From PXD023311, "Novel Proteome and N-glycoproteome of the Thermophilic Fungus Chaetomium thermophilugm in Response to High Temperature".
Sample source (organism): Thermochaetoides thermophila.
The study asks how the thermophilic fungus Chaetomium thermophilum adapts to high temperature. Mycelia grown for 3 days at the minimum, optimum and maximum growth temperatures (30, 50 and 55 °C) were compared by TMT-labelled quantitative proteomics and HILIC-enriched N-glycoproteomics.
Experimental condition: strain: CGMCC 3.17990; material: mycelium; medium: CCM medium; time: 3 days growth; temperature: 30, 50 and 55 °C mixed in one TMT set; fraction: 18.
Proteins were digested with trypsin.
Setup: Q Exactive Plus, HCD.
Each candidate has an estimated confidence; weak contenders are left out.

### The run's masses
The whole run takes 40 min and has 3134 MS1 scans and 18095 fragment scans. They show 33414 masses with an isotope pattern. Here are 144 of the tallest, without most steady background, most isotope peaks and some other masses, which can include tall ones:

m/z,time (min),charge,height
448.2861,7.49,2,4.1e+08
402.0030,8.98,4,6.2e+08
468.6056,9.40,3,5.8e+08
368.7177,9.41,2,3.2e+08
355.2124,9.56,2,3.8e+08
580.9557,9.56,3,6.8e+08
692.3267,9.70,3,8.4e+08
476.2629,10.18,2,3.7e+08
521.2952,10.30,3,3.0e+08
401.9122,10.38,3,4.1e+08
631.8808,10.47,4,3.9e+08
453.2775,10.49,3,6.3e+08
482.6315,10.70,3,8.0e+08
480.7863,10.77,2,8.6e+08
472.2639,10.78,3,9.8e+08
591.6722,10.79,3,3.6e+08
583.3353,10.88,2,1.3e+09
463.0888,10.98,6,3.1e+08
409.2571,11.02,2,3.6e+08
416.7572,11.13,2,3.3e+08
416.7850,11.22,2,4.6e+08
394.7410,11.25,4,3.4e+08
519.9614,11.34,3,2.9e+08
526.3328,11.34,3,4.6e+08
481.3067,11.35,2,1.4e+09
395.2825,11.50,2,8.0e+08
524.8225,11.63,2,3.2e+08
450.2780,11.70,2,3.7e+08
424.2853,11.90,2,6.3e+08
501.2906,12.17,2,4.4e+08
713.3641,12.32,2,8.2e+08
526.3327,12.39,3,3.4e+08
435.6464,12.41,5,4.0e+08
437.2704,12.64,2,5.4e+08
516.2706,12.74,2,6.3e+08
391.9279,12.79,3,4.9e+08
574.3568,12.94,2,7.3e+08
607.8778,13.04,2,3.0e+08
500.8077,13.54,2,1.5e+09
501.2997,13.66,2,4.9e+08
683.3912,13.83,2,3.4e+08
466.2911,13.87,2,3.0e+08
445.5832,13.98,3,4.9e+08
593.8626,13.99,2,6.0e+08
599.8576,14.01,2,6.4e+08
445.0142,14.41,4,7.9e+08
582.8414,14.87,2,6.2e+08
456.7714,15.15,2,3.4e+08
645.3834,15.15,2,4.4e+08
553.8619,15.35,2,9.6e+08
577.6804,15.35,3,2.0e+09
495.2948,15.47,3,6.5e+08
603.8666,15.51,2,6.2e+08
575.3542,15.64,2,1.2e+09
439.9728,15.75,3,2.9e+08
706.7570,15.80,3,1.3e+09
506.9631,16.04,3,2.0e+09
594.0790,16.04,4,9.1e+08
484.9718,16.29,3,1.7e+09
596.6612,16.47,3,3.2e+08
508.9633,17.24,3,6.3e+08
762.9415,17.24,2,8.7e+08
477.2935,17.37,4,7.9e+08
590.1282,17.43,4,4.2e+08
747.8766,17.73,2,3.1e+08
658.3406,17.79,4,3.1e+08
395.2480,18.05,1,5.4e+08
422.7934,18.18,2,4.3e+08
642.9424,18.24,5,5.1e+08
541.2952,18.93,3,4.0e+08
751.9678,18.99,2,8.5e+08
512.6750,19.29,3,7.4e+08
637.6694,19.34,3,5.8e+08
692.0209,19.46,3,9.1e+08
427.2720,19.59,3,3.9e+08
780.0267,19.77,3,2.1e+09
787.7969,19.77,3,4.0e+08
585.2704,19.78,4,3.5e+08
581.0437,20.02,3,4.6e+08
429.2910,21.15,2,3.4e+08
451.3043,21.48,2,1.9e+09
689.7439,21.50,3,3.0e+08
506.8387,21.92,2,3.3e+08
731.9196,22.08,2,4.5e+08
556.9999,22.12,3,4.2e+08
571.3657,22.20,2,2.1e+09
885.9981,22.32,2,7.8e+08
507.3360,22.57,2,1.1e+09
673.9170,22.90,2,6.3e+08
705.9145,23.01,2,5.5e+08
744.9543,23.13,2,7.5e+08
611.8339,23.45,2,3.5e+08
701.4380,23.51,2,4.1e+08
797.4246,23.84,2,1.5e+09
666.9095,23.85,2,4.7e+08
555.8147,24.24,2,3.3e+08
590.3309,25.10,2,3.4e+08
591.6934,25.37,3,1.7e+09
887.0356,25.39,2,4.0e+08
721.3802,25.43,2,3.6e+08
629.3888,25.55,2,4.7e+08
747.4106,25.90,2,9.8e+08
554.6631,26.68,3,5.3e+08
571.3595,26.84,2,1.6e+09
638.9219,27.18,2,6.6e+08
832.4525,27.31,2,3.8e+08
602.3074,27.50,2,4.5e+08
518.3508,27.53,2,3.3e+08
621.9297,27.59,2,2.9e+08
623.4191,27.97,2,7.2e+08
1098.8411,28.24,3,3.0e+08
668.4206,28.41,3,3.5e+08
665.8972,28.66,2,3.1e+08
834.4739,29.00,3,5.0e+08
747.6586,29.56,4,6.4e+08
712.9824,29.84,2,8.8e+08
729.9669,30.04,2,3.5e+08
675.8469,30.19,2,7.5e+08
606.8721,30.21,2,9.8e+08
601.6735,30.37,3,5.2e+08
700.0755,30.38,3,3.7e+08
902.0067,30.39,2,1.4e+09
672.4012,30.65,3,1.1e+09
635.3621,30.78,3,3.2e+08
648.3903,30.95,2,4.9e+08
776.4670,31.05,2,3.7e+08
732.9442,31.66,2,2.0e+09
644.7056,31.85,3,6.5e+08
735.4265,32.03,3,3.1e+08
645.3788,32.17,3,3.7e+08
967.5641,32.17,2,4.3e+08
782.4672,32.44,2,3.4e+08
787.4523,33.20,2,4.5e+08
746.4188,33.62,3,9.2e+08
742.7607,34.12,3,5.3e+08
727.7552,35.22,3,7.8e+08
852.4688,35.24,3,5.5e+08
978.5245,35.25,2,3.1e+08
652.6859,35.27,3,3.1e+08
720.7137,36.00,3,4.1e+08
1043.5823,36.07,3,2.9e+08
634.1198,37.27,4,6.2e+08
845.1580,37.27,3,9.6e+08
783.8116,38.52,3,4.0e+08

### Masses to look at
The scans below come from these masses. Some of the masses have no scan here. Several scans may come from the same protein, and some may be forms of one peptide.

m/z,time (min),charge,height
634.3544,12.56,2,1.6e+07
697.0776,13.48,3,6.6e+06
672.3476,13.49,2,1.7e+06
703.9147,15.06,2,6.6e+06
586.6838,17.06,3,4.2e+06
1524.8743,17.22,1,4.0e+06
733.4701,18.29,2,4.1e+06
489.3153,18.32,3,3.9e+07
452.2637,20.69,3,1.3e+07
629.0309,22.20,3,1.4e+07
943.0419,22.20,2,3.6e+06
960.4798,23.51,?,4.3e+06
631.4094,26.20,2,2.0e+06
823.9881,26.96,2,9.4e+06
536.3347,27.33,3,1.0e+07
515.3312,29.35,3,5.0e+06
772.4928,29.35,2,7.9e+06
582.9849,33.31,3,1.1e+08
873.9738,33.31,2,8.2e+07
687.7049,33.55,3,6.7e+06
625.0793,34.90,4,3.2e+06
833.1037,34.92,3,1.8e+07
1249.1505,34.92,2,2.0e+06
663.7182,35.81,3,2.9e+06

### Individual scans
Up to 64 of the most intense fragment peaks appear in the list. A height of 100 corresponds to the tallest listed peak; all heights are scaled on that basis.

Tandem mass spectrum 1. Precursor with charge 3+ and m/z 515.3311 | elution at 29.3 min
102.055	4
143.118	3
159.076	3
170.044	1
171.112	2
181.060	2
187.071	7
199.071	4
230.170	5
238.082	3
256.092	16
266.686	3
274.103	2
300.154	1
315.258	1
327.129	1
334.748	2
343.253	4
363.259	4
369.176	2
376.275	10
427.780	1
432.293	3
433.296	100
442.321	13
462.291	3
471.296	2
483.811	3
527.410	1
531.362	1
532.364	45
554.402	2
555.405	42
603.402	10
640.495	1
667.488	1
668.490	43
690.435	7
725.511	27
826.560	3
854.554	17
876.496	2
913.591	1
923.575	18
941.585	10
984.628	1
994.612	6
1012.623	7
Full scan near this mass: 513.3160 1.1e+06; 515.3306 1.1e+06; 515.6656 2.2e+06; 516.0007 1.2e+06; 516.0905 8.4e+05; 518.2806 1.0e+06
Candidate sequences:
  (tmt)-LVLLGESAVGK(tmt) (0.99)
From: GTP-binding protein ypt5 (CTHT_0073810, G0SHY4, Chaetomium thermophilum)
Peak identities: y2 (433.30) | y3 (532.36) | b4 (668.49) | b3 (555.41) | b5 (725.51) | b7-H2O (923.58) | b6 (854.55) | int GES-H2O (256.09) | b2 (442.32) | y4 (603.40) | y1 (376.28) | b7 (941.59) | int GE (187.07) | y5 (690.44) | b8 (1012.62) | b8-H2O (994.61) | tag ion (230.17) | b1 (343.25) | imm. E (102.06) | y3(2+) (266.69) | int SA (159.08) | a6 (826.56) | int LG-CO (143.12) | int LG (171.11) | int GES (274.10) | y7 (876.50) | a3 (527.41) | a4 (640.50) | a8 (984.63) | int LGE (300.15) | a7 (913.59) | a1 (315.26)

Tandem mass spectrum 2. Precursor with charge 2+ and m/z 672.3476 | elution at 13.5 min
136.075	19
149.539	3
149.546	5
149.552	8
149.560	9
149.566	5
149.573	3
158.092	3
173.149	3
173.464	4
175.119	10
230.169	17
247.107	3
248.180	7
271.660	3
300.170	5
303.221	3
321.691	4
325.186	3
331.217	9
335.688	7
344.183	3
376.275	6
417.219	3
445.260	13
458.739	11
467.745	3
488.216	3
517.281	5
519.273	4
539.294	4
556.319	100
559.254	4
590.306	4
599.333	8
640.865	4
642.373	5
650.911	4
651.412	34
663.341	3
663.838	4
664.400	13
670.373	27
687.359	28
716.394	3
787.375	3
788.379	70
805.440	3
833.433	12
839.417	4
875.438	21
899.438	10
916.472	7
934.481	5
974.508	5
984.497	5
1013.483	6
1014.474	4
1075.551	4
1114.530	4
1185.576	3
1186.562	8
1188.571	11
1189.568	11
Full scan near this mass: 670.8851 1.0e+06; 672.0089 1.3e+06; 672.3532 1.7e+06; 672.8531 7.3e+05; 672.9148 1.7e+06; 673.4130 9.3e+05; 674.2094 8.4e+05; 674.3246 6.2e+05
Candidate sequences:
  (tmt)-TNPMDPVQGR (0.99)
From: Metalloendopeptidase-like protein (CTHT_0036690, G0S7K9, Chaetomium thermophilum)
Peak identities: y5 (556.32) | b5 (788.38) | tag ion (230.17) | b2 (445.26) | y8 (899.44) | y1 (175.12) | b1 (331.22) | y9 (1013.48) | b7 (984.50) | prec-NH3(2+) (663.84) | y5-NH3 (539.29) | a1 (303.22) | prec-H2O(2+) (663.34) | y1-NH3 (158.09) | int PVQ (325.19)

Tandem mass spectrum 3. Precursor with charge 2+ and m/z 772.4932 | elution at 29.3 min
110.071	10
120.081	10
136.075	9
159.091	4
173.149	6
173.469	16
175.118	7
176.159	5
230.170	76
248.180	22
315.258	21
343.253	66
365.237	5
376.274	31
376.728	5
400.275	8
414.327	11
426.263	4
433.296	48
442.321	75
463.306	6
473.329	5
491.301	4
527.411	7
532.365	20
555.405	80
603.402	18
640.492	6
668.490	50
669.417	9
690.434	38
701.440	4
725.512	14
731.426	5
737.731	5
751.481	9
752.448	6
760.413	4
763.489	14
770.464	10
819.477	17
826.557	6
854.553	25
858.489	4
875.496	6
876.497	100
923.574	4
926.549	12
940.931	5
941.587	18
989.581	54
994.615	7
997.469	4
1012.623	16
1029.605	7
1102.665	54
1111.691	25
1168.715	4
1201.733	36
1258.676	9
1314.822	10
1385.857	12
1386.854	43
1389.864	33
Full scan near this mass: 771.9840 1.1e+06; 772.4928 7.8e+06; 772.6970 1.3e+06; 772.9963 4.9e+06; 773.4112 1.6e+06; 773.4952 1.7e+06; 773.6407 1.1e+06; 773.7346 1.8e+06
The same neutral mass as scan 1, at another charge and at about the same time. Recurring here: scan 1's b7, b8, y1, y2, y3, y4, y5 and y7.
Candidate sequences:
  (tmt)-LVLLGESAVGK(tmt) (0.99)
From: GTP-binding protein ypt5 (CTHT_0073810, G0SHY4, Chaetomium thermophilum)
Peak identities: y7 (876.50) | b3 (555.41) | tag ion (230.17) | b2 (442.32) | b1 (343.25) | y9 (1102.67) | y8 (989.58) | b4 (668.49) | y2 (433.30) | y5 (690.43) | y10 (1201.73) | y1 (376.27) | b6 (854.55) | b9 (1111.69) | a1 (315.26) | y3 (532.37) | b7 (941.59) | y4 (603.40) | y6 (819.48) | b8 (1012.62) | b5 (725.51) | prec-H2O(2+) (763.49) | a2 (414.33) | a3 (527.41) | b8-H2O (994.62) | a4 (640.49) | a6 (826.56) | b10 (1168.72) | y7-H2O (858.49) | b7-H2O (923.57)

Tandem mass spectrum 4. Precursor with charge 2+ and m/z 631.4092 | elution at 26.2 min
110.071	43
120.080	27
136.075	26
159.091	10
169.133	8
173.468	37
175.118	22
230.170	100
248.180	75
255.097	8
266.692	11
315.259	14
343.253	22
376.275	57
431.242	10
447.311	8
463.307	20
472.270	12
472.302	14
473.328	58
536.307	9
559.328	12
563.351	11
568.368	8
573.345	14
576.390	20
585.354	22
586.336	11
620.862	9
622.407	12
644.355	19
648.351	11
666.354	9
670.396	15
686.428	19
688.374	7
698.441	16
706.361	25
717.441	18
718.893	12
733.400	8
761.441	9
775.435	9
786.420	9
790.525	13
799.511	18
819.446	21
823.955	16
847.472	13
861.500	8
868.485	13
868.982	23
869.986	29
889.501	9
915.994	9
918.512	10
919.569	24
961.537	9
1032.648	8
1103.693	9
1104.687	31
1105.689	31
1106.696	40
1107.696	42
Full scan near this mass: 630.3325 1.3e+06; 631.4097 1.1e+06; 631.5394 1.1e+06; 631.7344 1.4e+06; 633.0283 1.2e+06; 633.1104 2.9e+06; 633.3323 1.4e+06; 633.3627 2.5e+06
Candidate sequences:
  (tmt)-IETILSK(tmt) (0.99)
From: Protein MLP1 homolog (MLP1, G0SA56, Chaetomium thermophilum)
Peak identities: tag ion (230.17) | y1 (376.28) | y6 (919.57) | b1 (343.25) | y3 (576.39) | y2 (463.31) | b4 (686.43) | b5 (799.51) | a1 (315.26) | b3 (573.35) | b2 (472.30) | y5 (790.53) | prec-H2O(2+) (622.41)

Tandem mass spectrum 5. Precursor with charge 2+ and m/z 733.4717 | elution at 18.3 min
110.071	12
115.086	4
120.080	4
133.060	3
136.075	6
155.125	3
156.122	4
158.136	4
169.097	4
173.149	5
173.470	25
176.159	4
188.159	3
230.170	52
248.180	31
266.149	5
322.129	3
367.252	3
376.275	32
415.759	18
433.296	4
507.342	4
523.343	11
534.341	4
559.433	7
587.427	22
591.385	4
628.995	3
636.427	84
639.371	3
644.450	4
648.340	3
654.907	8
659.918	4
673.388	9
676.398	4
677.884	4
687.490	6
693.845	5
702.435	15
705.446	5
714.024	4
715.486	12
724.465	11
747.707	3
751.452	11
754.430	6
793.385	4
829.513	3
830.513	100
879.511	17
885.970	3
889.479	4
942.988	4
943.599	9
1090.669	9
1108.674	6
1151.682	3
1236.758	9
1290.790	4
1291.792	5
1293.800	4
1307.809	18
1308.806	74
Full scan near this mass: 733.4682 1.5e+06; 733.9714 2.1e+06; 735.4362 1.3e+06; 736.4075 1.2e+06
Candidate sequences:
  (tmt)-K(tmt)GAN(deam)LFK(tmt) (0.99)
From: Cytochrome c (CTHT_0002850, G0RZG2, Chaetomium thermophilum)
Peak identities: b4 (830.51) | y3 (636.43) | tag ion (230.17) | y1 (376.28) | b1 (587.43) | b4(2+) (415.76) | y6 (879.51) | b3 (715.49) | prec-H2O(2+) (724.47) | y4 (751.45) | y2 (523.34) | b5 (943.60) | b6 (1090.67) | a1 (559.43) | a3 (687.49) | b2 (644.45) | imm. F (120.08)

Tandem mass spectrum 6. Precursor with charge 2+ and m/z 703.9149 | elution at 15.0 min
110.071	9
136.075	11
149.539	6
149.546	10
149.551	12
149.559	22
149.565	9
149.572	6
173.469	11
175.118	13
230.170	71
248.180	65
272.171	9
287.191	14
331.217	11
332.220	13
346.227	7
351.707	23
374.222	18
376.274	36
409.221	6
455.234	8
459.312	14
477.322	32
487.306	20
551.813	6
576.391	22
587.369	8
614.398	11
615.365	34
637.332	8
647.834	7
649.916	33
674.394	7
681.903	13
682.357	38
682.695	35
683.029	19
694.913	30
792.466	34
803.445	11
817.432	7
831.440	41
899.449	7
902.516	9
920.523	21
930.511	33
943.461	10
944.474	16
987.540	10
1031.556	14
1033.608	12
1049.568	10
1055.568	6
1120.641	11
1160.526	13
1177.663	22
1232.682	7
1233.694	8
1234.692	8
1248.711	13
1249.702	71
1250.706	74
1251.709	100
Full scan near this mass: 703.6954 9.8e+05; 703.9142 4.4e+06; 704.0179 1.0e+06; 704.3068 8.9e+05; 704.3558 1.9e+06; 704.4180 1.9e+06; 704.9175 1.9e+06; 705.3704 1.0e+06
Candidate sequences:
  (tmt)-GSLQSEVTK(tmt) (0.99)
From: Protein MLP1 homolog (MLP1, G0SA56, Chaetomium thermophilum)
Peak identities: tag ion (230.17) | b6 (831.44) | y1 (376.27) | y5 (792.47) | b4 (615.37) | b7 (930.51) | y2 (477.32) | prec-H2O(2+) (694.91) | y3 (576.39) | y6 (920.52) | b3 (487.31) | b2 (374.22) | a3 (459.31) | b1 (287.19) | b8 (1031.56) | y7 (1033.61) | a6 (803.45) | y8 (1120.64) | y6-H2O (902.52) | a4 (587.37) | a2 (346.23) | y8-H2O(2+) (551.81)

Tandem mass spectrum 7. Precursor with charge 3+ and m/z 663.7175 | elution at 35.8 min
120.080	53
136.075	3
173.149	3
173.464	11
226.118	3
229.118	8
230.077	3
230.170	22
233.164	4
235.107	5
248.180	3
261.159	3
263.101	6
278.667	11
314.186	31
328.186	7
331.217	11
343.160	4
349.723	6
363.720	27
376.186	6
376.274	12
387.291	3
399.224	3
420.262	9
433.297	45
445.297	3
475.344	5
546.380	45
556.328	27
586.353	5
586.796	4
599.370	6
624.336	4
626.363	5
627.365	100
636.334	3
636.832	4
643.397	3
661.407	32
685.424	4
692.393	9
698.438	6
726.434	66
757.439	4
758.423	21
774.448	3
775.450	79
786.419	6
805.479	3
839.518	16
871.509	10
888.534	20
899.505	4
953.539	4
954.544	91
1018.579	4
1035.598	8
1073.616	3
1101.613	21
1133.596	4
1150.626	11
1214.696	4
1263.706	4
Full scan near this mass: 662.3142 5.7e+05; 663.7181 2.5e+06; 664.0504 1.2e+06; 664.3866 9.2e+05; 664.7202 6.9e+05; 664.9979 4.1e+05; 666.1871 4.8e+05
Candidate sequences: unassigned

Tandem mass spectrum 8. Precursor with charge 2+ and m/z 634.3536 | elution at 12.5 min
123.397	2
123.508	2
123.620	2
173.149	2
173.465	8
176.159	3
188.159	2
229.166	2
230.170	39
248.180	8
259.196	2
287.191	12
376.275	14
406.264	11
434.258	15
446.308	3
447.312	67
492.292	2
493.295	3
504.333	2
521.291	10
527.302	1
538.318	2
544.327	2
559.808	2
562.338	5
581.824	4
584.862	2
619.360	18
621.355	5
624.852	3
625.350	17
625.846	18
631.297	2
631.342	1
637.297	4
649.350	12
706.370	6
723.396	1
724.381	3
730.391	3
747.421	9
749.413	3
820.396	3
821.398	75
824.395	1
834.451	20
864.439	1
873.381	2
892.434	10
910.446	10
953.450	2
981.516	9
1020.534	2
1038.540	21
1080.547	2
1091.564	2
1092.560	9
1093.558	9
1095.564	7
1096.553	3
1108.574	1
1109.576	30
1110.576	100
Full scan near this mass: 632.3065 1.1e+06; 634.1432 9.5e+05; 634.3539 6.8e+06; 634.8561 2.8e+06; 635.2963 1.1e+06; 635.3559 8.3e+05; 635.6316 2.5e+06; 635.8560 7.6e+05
Candidate sequences:
  (tmt)-GFSQGDAK(tmt) (0.99)
From: Cytochrome c (CTHT_0002850, G0RZG2, Chaetomium thermophilum)
Peak identities: b6 (821.40) | y2 (447.31) | tag ion (230.17) | y6 (834.45) | y4 (619.36) | prec-NH3(2+) (625.85) | prec-H2O(2+) (625.35) | b2 (434.26) | y1 (376.28) | b4 (649.35) | b1 (287.19) | a2 (406.26) | b7 (892.43) | b3 (521.29) | y5 (747.42) | y7 (981.52) | b5 (706.37) | a4 (621.36) | y3 (562.34) | y5-NH3 (730.39) | a3 (493.30) | a1 (259.20) | y3-H2O (544.33) | a7 (864.44) | b4-H2O (631.34)

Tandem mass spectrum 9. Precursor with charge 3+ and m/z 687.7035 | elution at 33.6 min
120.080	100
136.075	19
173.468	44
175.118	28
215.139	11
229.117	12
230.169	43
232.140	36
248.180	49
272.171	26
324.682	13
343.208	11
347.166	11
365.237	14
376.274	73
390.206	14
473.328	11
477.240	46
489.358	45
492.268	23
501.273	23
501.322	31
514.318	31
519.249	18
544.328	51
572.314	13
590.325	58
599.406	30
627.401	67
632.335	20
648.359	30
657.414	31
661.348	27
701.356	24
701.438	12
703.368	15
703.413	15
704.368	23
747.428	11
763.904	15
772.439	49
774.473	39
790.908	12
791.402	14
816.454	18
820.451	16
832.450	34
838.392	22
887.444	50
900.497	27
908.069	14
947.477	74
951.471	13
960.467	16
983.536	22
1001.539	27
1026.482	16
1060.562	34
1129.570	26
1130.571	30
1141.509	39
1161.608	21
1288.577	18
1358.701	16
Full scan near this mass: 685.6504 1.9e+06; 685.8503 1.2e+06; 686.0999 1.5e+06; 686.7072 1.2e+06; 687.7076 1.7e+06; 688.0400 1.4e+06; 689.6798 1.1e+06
Candidate sequences:
  (ac)-SGK(tmt)LDQTLDEILSSQR (0.99)
From: Putative RNA annealing protein (CTHT_0005620, G0RY68, Chaetomium thermophilum)
Peak identities: y8 (947.48) | y5 (590.33) | b3 (544.33) | b5 (772.44) | y4 (477.24) | tag ion (230.17) | y9 (1060.56) | y7 (832.45) | b4 (657.41) | y1 (175.12) | b6 (900.50) | b7 (1001.54) | b7(2+) (501.27) | b7-H2O(2+) (492.27) | b7-H2O (983.54) | y10 (1161.61) | b10 (1358.70) | y6 (703.41) | y3 (390.21) | y5-H2O (572.31)

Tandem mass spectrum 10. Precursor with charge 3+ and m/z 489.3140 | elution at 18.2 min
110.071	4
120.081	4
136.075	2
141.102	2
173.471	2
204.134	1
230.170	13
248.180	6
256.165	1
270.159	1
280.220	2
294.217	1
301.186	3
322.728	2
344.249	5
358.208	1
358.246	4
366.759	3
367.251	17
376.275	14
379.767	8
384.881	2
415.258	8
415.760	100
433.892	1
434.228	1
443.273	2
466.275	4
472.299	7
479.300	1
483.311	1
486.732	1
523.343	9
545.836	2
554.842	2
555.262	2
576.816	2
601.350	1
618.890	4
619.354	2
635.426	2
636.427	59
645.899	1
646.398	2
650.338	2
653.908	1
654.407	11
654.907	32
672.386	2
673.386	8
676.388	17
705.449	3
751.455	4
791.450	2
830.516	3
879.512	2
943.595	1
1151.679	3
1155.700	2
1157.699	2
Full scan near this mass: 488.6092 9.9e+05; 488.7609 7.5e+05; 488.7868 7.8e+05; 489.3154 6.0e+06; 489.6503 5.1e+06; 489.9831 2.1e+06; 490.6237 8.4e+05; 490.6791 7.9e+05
Same neutral mass as scan 5, at another charge and at about the same time. Shared peaks include scan 5's b4, b4(2+), b5, y1, y2, y3, y4 and y6.
Candidate sequences:
  (tmt)-K(tmt)GAN(deam)LFK(tmt) (0.99)
From: Cytochrome c (CTHT_0002850, G0RZG2, Chaetomium thermophilum)
Peak identities: b4(2+) (415.76) | y3 (636.43) | y1 (376.28) | tag ion (230.17) | y2 (523.34) | b5(2+) (472.30) | imm. F (120.08) | y4 (751.46) | b3(2+) (358.25) | b4 (830.52) | y6 (879.51) | b6(2+) (545.84) | b2(2+) (322.73) | b1(2+) (294.22) | prec-H2O(3+) (483.31) | b5 (943.60)

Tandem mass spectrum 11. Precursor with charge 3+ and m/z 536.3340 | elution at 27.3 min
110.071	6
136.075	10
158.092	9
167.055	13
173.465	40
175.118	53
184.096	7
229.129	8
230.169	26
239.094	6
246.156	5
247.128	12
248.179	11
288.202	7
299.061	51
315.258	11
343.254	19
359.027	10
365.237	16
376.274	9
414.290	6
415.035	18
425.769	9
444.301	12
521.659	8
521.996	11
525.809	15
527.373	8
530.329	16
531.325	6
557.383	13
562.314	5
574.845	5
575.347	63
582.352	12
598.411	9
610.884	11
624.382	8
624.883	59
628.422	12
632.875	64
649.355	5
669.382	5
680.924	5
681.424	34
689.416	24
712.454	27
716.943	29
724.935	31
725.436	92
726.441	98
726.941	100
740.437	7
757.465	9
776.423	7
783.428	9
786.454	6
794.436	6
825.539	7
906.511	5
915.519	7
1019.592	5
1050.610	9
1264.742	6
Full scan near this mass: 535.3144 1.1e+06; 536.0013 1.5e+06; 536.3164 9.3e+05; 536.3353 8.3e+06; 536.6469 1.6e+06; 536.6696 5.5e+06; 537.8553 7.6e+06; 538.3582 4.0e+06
Candidate sequences:
  (tmt)-LTAELLVH(cam)RLR (0.55)
From: Reverse transcriptase domain-containing protein (CTHT_0008870, G0S062, Chaetomium thermophilum), if the peptide is right
Peak identities: y10(2+) (632.88) | y1 (175.12) | b10(2+) (716.94) | tag ion (230.17) | b1 (343.25) | prec-H2O(3+) (530.33) | b8(2+) (582.35) | b2 (444.30) | a1 (315.26) | y6(2+) (425.77) | b5 (757.47) | y1-NH3 (158.09) | y2 (288.20) | imm. H (110.07) | y10 (1264.74)

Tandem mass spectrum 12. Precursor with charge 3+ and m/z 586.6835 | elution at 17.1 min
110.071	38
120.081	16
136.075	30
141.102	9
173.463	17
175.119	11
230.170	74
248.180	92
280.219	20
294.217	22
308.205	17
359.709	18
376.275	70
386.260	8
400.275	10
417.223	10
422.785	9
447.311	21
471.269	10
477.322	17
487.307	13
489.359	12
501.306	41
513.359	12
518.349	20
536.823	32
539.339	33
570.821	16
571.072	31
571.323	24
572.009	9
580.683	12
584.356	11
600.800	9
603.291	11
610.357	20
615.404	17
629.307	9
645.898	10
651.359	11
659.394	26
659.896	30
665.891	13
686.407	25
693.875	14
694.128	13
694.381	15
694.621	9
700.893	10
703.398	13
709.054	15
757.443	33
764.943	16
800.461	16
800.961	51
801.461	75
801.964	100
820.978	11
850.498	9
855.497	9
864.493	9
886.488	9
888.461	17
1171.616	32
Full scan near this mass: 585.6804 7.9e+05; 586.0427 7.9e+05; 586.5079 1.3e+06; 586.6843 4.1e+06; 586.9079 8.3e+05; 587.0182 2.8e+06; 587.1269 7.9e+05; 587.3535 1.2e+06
Candidate sequences:
  (tmt)-K(tmt)PSTEAFYK(tmt) (0.99)
From: Metalloendopeptidase-like protein (CTHT_0036690, G0S7K9, Chaetomium thermophilum)
Peak identities: tag ion (230.17) | y1 (376.28) | b5(2+) (501.31) | y2 (539.34) | y4 (757.44) | y8 (1171.62) | b6(2+) (536.82) | imm. Y (136.08) | y3 (686.41) | b1(2+) (294.22) | b7(2+) (610.36) | imm. F (120.08) | prec-H2O(3+) (580.68) | y5 (886.49) | b3(2+) (386.26)

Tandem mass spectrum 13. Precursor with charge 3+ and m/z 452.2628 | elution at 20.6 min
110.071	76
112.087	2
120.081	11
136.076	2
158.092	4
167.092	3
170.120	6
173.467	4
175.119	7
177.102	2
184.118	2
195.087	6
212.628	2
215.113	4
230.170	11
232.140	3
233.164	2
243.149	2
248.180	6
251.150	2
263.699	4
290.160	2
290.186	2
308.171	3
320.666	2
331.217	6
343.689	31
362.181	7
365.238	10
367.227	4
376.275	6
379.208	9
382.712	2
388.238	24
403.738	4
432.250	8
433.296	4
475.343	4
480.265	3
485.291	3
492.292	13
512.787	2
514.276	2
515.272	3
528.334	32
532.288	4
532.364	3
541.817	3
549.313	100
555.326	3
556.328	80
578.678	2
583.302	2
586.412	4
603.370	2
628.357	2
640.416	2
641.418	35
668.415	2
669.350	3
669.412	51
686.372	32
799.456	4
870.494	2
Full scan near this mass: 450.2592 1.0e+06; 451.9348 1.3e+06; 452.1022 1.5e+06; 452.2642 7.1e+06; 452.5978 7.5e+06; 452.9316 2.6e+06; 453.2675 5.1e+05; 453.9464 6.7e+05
Candidate sequences:
  (tmt)-TGPALHGLFGR (0.99)
From: Cytochrome c (CTHT_0002850, G0RZG2, Chaetomium thermophilum)
Peak identities: y5 (549.31) | b4 (556.33) | imm. H (110.07) | b5 (669.41) | a5 (641.42) | y6 (686.37) | a4 (528.33) | y6(2+) (343.69) | b2 (388.24) | y4 (492.29) | imm. F (120.08) | tag ion (230.17) | y3 (379.21) | b7(2+) (432.25) | y3-NH3 (362.18) | y1 (175.12) | int HG (195.09) | b1 (331.22) | b6(2+) (403.74) | y1-NH3 (158.09) | y7 (799.46) | y2-NH3 (215.11) | y5-NH3 (532.29) | int HG-CO (167.09) | b3 (485.29) | int LHG (308.17) | y2 (232.14) | y6-NH3 (669.35) | y8 (870.49) | imm. R-NH3 (112.09) | int LH (251.15) | y10(2+) (512.79)

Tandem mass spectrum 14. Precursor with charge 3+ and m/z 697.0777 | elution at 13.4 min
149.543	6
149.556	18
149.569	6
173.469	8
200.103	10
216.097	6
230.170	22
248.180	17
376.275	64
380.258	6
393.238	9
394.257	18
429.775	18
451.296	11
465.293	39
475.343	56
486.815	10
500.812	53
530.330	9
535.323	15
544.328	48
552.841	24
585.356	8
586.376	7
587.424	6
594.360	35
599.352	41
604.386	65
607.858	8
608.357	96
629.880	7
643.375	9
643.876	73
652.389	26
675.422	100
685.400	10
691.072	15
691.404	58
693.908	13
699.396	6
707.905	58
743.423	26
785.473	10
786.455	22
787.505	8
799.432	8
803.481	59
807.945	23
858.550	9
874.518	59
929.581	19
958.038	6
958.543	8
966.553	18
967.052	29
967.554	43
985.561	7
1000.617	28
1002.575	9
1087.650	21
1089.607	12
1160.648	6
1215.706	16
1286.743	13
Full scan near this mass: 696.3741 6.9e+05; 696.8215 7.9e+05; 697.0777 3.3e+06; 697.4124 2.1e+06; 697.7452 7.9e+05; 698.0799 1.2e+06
Candidate sequences:
  (tmt)-K(tmt)AEAAASQAQAEVK(tmt) (0.99)
From: Protein MLP1 homolog (MLP1, G0SA56, Chaetomium thermophilum)
Peak identities: y4 (675.42) | b8(2+) (608.36) | b9(2+) (643.88) | y3 (604.39) | y1 (376.28) | y6 (874.52) | y5 (803.48) | b10(2+) (707.91) | prec-NH3(3+) (691.40) | y2 (475.34) | b6(2+) (500.81) | b7(2+) (544.33) | b8-H2O(2+) (599.35) | b5(2+) (465.29) | b6 (1000.62) | b11(2+) (743.42) | b12(2+) (807.95) | y5-NH3 (786.46) | tag ion (230.17) | b7 (1087.65) | b5 (929.58) | b4(2+) (429.78) | b3(2+) (394.26) | b8 (1215.71) | prec-H2O(3+) (691.07) | b7-H2O(2+) (535.32) | b9 (1286.74) | y8 (1089.61) | int QA (200.10) | y5-H2O (785.47) | y7 (1002.58) | y5-H2O(2+) (393.24) | b4 (858.55) | b3 (787.51) | b12-NH3(2+) (799.43) | y3-H2O (586.38) | b10-NH3(2+) (699.40) | b1 (587.42) | y9 (1160.65) | int SQ (216.10)

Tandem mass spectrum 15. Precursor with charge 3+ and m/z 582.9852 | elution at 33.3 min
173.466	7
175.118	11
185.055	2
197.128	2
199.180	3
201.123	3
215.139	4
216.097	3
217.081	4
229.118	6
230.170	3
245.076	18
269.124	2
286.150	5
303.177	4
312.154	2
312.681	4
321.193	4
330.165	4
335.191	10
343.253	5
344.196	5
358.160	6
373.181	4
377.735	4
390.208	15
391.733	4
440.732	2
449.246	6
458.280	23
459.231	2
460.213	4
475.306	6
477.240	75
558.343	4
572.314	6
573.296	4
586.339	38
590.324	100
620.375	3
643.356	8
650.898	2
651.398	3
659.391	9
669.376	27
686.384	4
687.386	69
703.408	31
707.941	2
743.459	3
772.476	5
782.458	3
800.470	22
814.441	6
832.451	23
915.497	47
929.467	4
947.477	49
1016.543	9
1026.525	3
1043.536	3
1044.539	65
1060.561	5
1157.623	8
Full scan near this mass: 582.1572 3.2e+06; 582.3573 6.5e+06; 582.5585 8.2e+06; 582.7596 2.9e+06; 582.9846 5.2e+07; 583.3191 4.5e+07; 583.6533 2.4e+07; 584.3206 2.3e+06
Relative to scan 9, this peptide measures about 314.15 Da lighter. The peaks in common include scan 9's y1, y3, y4, y5, y6, y7, y8 and y9. Moved by the same mass: scan 9's b4 to 343.25 (b1 here), b5 to 458.28 (b2 here), b6 to 586.34 (b3 here), b7 to 687.39 (b4 here), b10 to 1044.54 (b7 here).
Candidate sequences:
  (tmt)-LDQTLDEILSSQR (0.99)
From: Putative RNA annealing protein (CTHT_0005620, G0RY68, Chaetomium thermophilum)
Peak identities: y5 (590.32) | y4 (477.24) | b4 (687.39) | b7 (1044.54) | y8 (947.48) | b6 (915.50) | b3 (586.34) | y6 (703.41) | b4-H2O (669.38) | b2 (458.28) | y7 (832.45) | b5 (800.47) | int DE (245.08) | y3 (390.21) | y1 (175.12) | a7 (1016.54) | a4 (659.39) | b8 (1157.62) | int LD (229.12) | int LDE (358.16) | y7-H2O (814.44) | y5-H2O (572.31) | b1 (343.25) | y2-NH3 (286.15) | y9 (1060.56) | a5 (772.48) | y3-NH3 (373.18) | y2 (303.18) | y4-NH3 (460.21) | int TL (215.14) | y8-H2O (929.47) | y5-NH3 (573.30) | y6-NH3 (686.38) | int DE-CO (217.08) | int TLD (330.17) | a3 (558.34) | b5-H2O (782.46) | y9-NH3 (1043.54) | tag ion (230.17) | int SQ (216.10) | int LS (201.12) | b7-H2O (1026.53) | y4-H2O (459.23) | int TL-H2O (197.13) | int TLD-H2O (312.15)

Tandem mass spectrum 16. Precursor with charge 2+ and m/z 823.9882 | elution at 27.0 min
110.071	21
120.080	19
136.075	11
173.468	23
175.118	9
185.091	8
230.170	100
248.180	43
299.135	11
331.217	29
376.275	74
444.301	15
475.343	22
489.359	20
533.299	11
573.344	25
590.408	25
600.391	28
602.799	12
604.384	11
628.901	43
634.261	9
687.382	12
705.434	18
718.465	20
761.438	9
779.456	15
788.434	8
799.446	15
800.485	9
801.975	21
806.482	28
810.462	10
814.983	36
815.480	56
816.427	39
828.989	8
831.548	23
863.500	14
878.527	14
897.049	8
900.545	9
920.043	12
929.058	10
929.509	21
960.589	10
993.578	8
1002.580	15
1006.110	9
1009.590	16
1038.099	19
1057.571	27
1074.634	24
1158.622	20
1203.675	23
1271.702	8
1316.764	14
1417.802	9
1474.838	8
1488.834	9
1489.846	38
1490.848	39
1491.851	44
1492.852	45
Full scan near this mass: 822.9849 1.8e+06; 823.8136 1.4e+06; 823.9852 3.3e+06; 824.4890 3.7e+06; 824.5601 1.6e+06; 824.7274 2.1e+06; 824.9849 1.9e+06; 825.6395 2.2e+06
Candidate sequences:
  (tmt)-TLENELQTLK(tmt) (0.99)
From: Protein MLP1 homolog (MLP1, G0SA56, Chaetomium thermophilum)
Peak identities: tag ion (230.17) | y1 (376.28) | prec-NH3(2+) (815.48) | b5 (816.43) | prec-H2O(2+) (814.98) | b1 (331.22) | b7 (1057.57) | b3 (573.34) | y3 (590.41) | y7 (1074.63) | y8 (1203.68) | y5 (831.55) | b6 (929.51) | b8 (1158.62) | y2 (489.36) | y4 (718.47) | b2 (444.30) | y9 (1316.76) | b4 (687.38) | y6 (960.59) | a5 (788.43) | b9 (1271.70)

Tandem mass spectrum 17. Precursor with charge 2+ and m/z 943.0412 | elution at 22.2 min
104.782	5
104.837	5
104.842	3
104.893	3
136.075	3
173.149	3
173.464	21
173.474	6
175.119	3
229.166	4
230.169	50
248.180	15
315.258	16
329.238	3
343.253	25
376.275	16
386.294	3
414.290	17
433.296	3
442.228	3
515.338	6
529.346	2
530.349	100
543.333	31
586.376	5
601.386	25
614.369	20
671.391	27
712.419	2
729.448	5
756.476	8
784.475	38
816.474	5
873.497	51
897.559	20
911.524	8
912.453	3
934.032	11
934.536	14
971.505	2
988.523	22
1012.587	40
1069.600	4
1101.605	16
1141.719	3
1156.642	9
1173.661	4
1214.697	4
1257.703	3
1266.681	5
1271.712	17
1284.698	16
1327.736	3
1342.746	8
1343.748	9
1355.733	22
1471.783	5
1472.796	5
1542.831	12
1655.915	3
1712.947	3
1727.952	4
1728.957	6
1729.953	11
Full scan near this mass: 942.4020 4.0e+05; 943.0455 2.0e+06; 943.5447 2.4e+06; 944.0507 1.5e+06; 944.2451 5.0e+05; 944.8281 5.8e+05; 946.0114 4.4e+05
Candidate sequences:
  (tmt)-IAEAGLIDGSQAPGK(tmt) (0.99)
From: lytic cellulose monooxygenase (C4-dehydrogenating) (CTHT_0040570, G0SA07, Chaetomium thermophilum)
Peak identities: y3 (530.35) | y7 (873.50) | tag ion (230.17) | b8 (1012.59) | b6 (784.48) | b3 (543.33) | b5 (671.39) | b1 (343.25) | y4 (601.39) | b12 (1355.73) | y8 (988.52) | b7 (897.56) | b4 (614.37) | y11 (1271.71) | b2 (414.29) | y9 (1101.61) | b11 (1284.70) | a1 (315.26) | y1 (376.28) | prec-NH3(2+) (934.54) | y14 (1542.83) | prec-H2O(2+) (934.03) | y12 iso1 (1343.75) | b10 (1156.64) | a6 (756.48) | y12 (1342.75) | a3 (515.34) | y13 iso1 (1472.80) | b11-H2O (1266.68) | y6 (816.47) | a4 (586.38) | y13 (1471.78) | y5 (729.45) | y10 (1214.70) | b9 (1069.60) | y2 (433.30) | a12 (1327.74) | a2 (386.29) | y8-NH3 (971.51) | y5-NH3 (712.42)

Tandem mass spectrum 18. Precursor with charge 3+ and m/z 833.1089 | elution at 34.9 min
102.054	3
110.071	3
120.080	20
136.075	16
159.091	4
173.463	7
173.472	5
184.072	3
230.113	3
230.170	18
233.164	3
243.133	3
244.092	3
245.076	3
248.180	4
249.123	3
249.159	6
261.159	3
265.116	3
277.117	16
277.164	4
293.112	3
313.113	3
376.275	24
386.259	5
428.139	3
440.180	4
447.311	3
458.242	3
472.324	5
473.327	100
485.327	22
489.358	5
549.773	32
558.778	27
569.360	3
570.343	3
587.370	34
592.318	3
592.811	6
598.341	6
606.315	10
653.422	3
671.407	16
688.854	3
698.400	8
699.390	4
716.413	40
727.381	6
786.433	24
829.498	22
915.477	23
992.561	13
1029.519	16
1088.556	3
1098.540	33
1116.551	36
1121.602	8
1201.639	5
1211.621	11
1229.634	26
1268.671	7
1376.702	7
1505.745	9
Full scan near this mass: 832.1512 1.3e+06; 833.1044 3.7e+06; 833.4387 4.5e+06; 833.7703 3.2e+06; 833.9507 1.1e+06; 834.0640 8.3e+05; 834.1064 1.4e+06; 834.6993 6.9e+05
Candidate sequences:
  (tmt)-GVVWDENSLFEYLENPK(tmt) (0.90)
From: Cytochrome c (CTHT_0002850, G0RZG2, Chaetomium thermophilum)
Peak identities: y2 (473.33) | y4 (716.41) | b8 (1116.55) | y3 (587.37) | b8-H2O (1098.54) | b9 (1229.63) | y1 (376.28) | b5 (786.43) | b6 (915.48) | b3 (485.33) | y5 (829.50) | imm. F (120.08) | tag ion (230.17) | imm. Y (136.08) | b4 (671.41) | int FE (277.12) | b7 (1029.52) | y6 (992.56) | b9-H2O (1211.62) | b11 (1505.75) | y4-H2O (698.40) | y7 (1121.60) | b10 (1376.70) | y8 (1268.67) | b2 (386.26) | a9 (1201.64) | imm. W (159.09) | y4-NH3 (699.39) | int FEY (440.18) | y3-H2O (569.36) | int LF (261.16) | int EY (293.11) | int EN (244.09) | y3-NH3 (570.34) | int LE (243.13) | int DE (245.08) | a8 (1088.56) | int EY-CO (265.12) | int LF-CO (233.16) | int FE-CO (249.12) | imm. E (102.05)

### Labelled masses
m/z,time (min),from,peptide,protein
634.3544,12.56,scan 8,(tmt)-GFSQGDAK(tmt),Cytochrome c (G0RZG2)
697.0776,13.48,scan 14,(tmt)-K(tmt)AEAAASQAQAEVK(tmt),MLP1
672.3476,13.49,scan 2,(tmt)-TNPMDPVQGR,Metalloendopeptidase-like protein (G0S7K9)
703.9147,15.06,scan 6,(tmt)-GSLQSEVTK(tmt),MLP1
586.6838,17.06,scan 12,(tmt)-K(tmt)PSTEAFYK(tmt),Metalloendopeptidase-like protein (G0S7K9)
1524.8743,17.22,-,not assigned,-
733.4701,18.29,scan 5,(tmt)-K(tmt)GAN(deam)LFK(tmt),Cytochrome c (G0RZG2)
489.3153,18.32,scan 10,(tmt)-K(tmt)GAN(deam)LFK(tmt),Cytochrome c (G0RZG2)
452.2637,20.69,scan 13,(tmt)-TGPALHGLFGR,Cytochrome c (G0RZG2)
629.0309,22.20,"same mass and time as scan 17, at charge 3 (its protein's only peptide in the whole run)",(tmt)-IAEAGLIDGSQAPGK(tmt),lytic cellulose monooxygenase (C4-dehydrogenating) (G0SA07) (rests on one peptide)
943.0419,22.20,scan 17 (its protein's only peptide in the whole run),(tmt)-IAEAGLIDGSQAPGK(tmt),lytic cellulose monooxygenase (C4-dehydrogenating) (G0SA07) (rests on one peptide)
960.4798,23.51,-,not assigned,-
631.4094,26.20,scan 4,(tmt)-IETILSK(tmt),MLP1
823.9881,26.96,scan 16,(tmt)-TLENELQTLK(tmt),MLP1
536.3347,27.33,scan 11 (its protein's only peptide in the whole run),(tmt)-LTAELLVH(cam)RLR (uncertain),"Reverse transcriptase domain-containing protein (G0S062), if the peptide is right (rests on one peptide)"
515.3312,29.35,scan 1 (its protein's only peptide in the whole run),(tmt)-LVLLGESAVGK(tmt),GTP-binding protein ypt5 (G0SHY4) (rests on one peptide)
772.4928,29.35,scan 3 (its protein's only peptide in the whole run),(tmt)-LVLLGESAVGK(tmt),GTP-binding protein ypt5 (G0SHY4) (rests on one peptide)
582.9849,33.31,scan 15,(tmt)-LDQTLDEILSSQR,Putative RNA annealing protein (G0RY68)
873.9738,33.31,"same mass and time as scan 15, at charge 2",(tmt)-LDQTLDEILSSQR,Putative RNA annealing protein (G0RY68)
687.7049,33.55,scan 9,(ac)-SGK(tmt)LDQTLDEILSSQR,Putative RNA annealing protein (G0RY68)
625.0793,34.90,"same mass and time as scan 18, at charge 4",(tmt)-GVVWDENSLFEYLENPK(tmt),Cytochrome c (G0RZG2)
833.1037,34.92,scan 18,(tmt)-GVVWDENSLFEYLENPK(tmt),Cytochrome c (G0RZG2)
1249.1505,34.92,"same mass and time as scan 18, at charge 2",(tmt)-GVVWDENSLFEYLENPK(tmt),Cytochrome c (G0RZG2)
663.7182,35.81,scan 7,not assigned,-

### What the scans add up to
- Scans 2 and 12: 2 peptides of Metalloendopeptidase-like protein (CTHT_0036690, G0S7K9, Chaetomium thermophilum). These scans cover residues 673-682 and 708-716 of its 722 residues.
- Scans 4, 6, 14 and 16: 4 peptides of Protein MLP1 homolog (MLP1, G0SA56, Chaetomium thermophilum). These scans cover residues 100-109, 483-496, 717-725 and 1368-1374 of its 2085 residues.
- Scans 5, 8, 10, 13 and 18: 4 peptides of Cytochrome c (CTHT_0002850, G0RZG2, Chaetomium thermophilum). These scans cover residues 2-16, 33-43 and 61-77 of its 108 residues.
- Scans 9 and 15: 2 peptides of Putative RNA annealing protein (CTHT_0005620, G0RY68, Chaetomium thermophilum). These scans cover residues 2-17 of its 277 residues.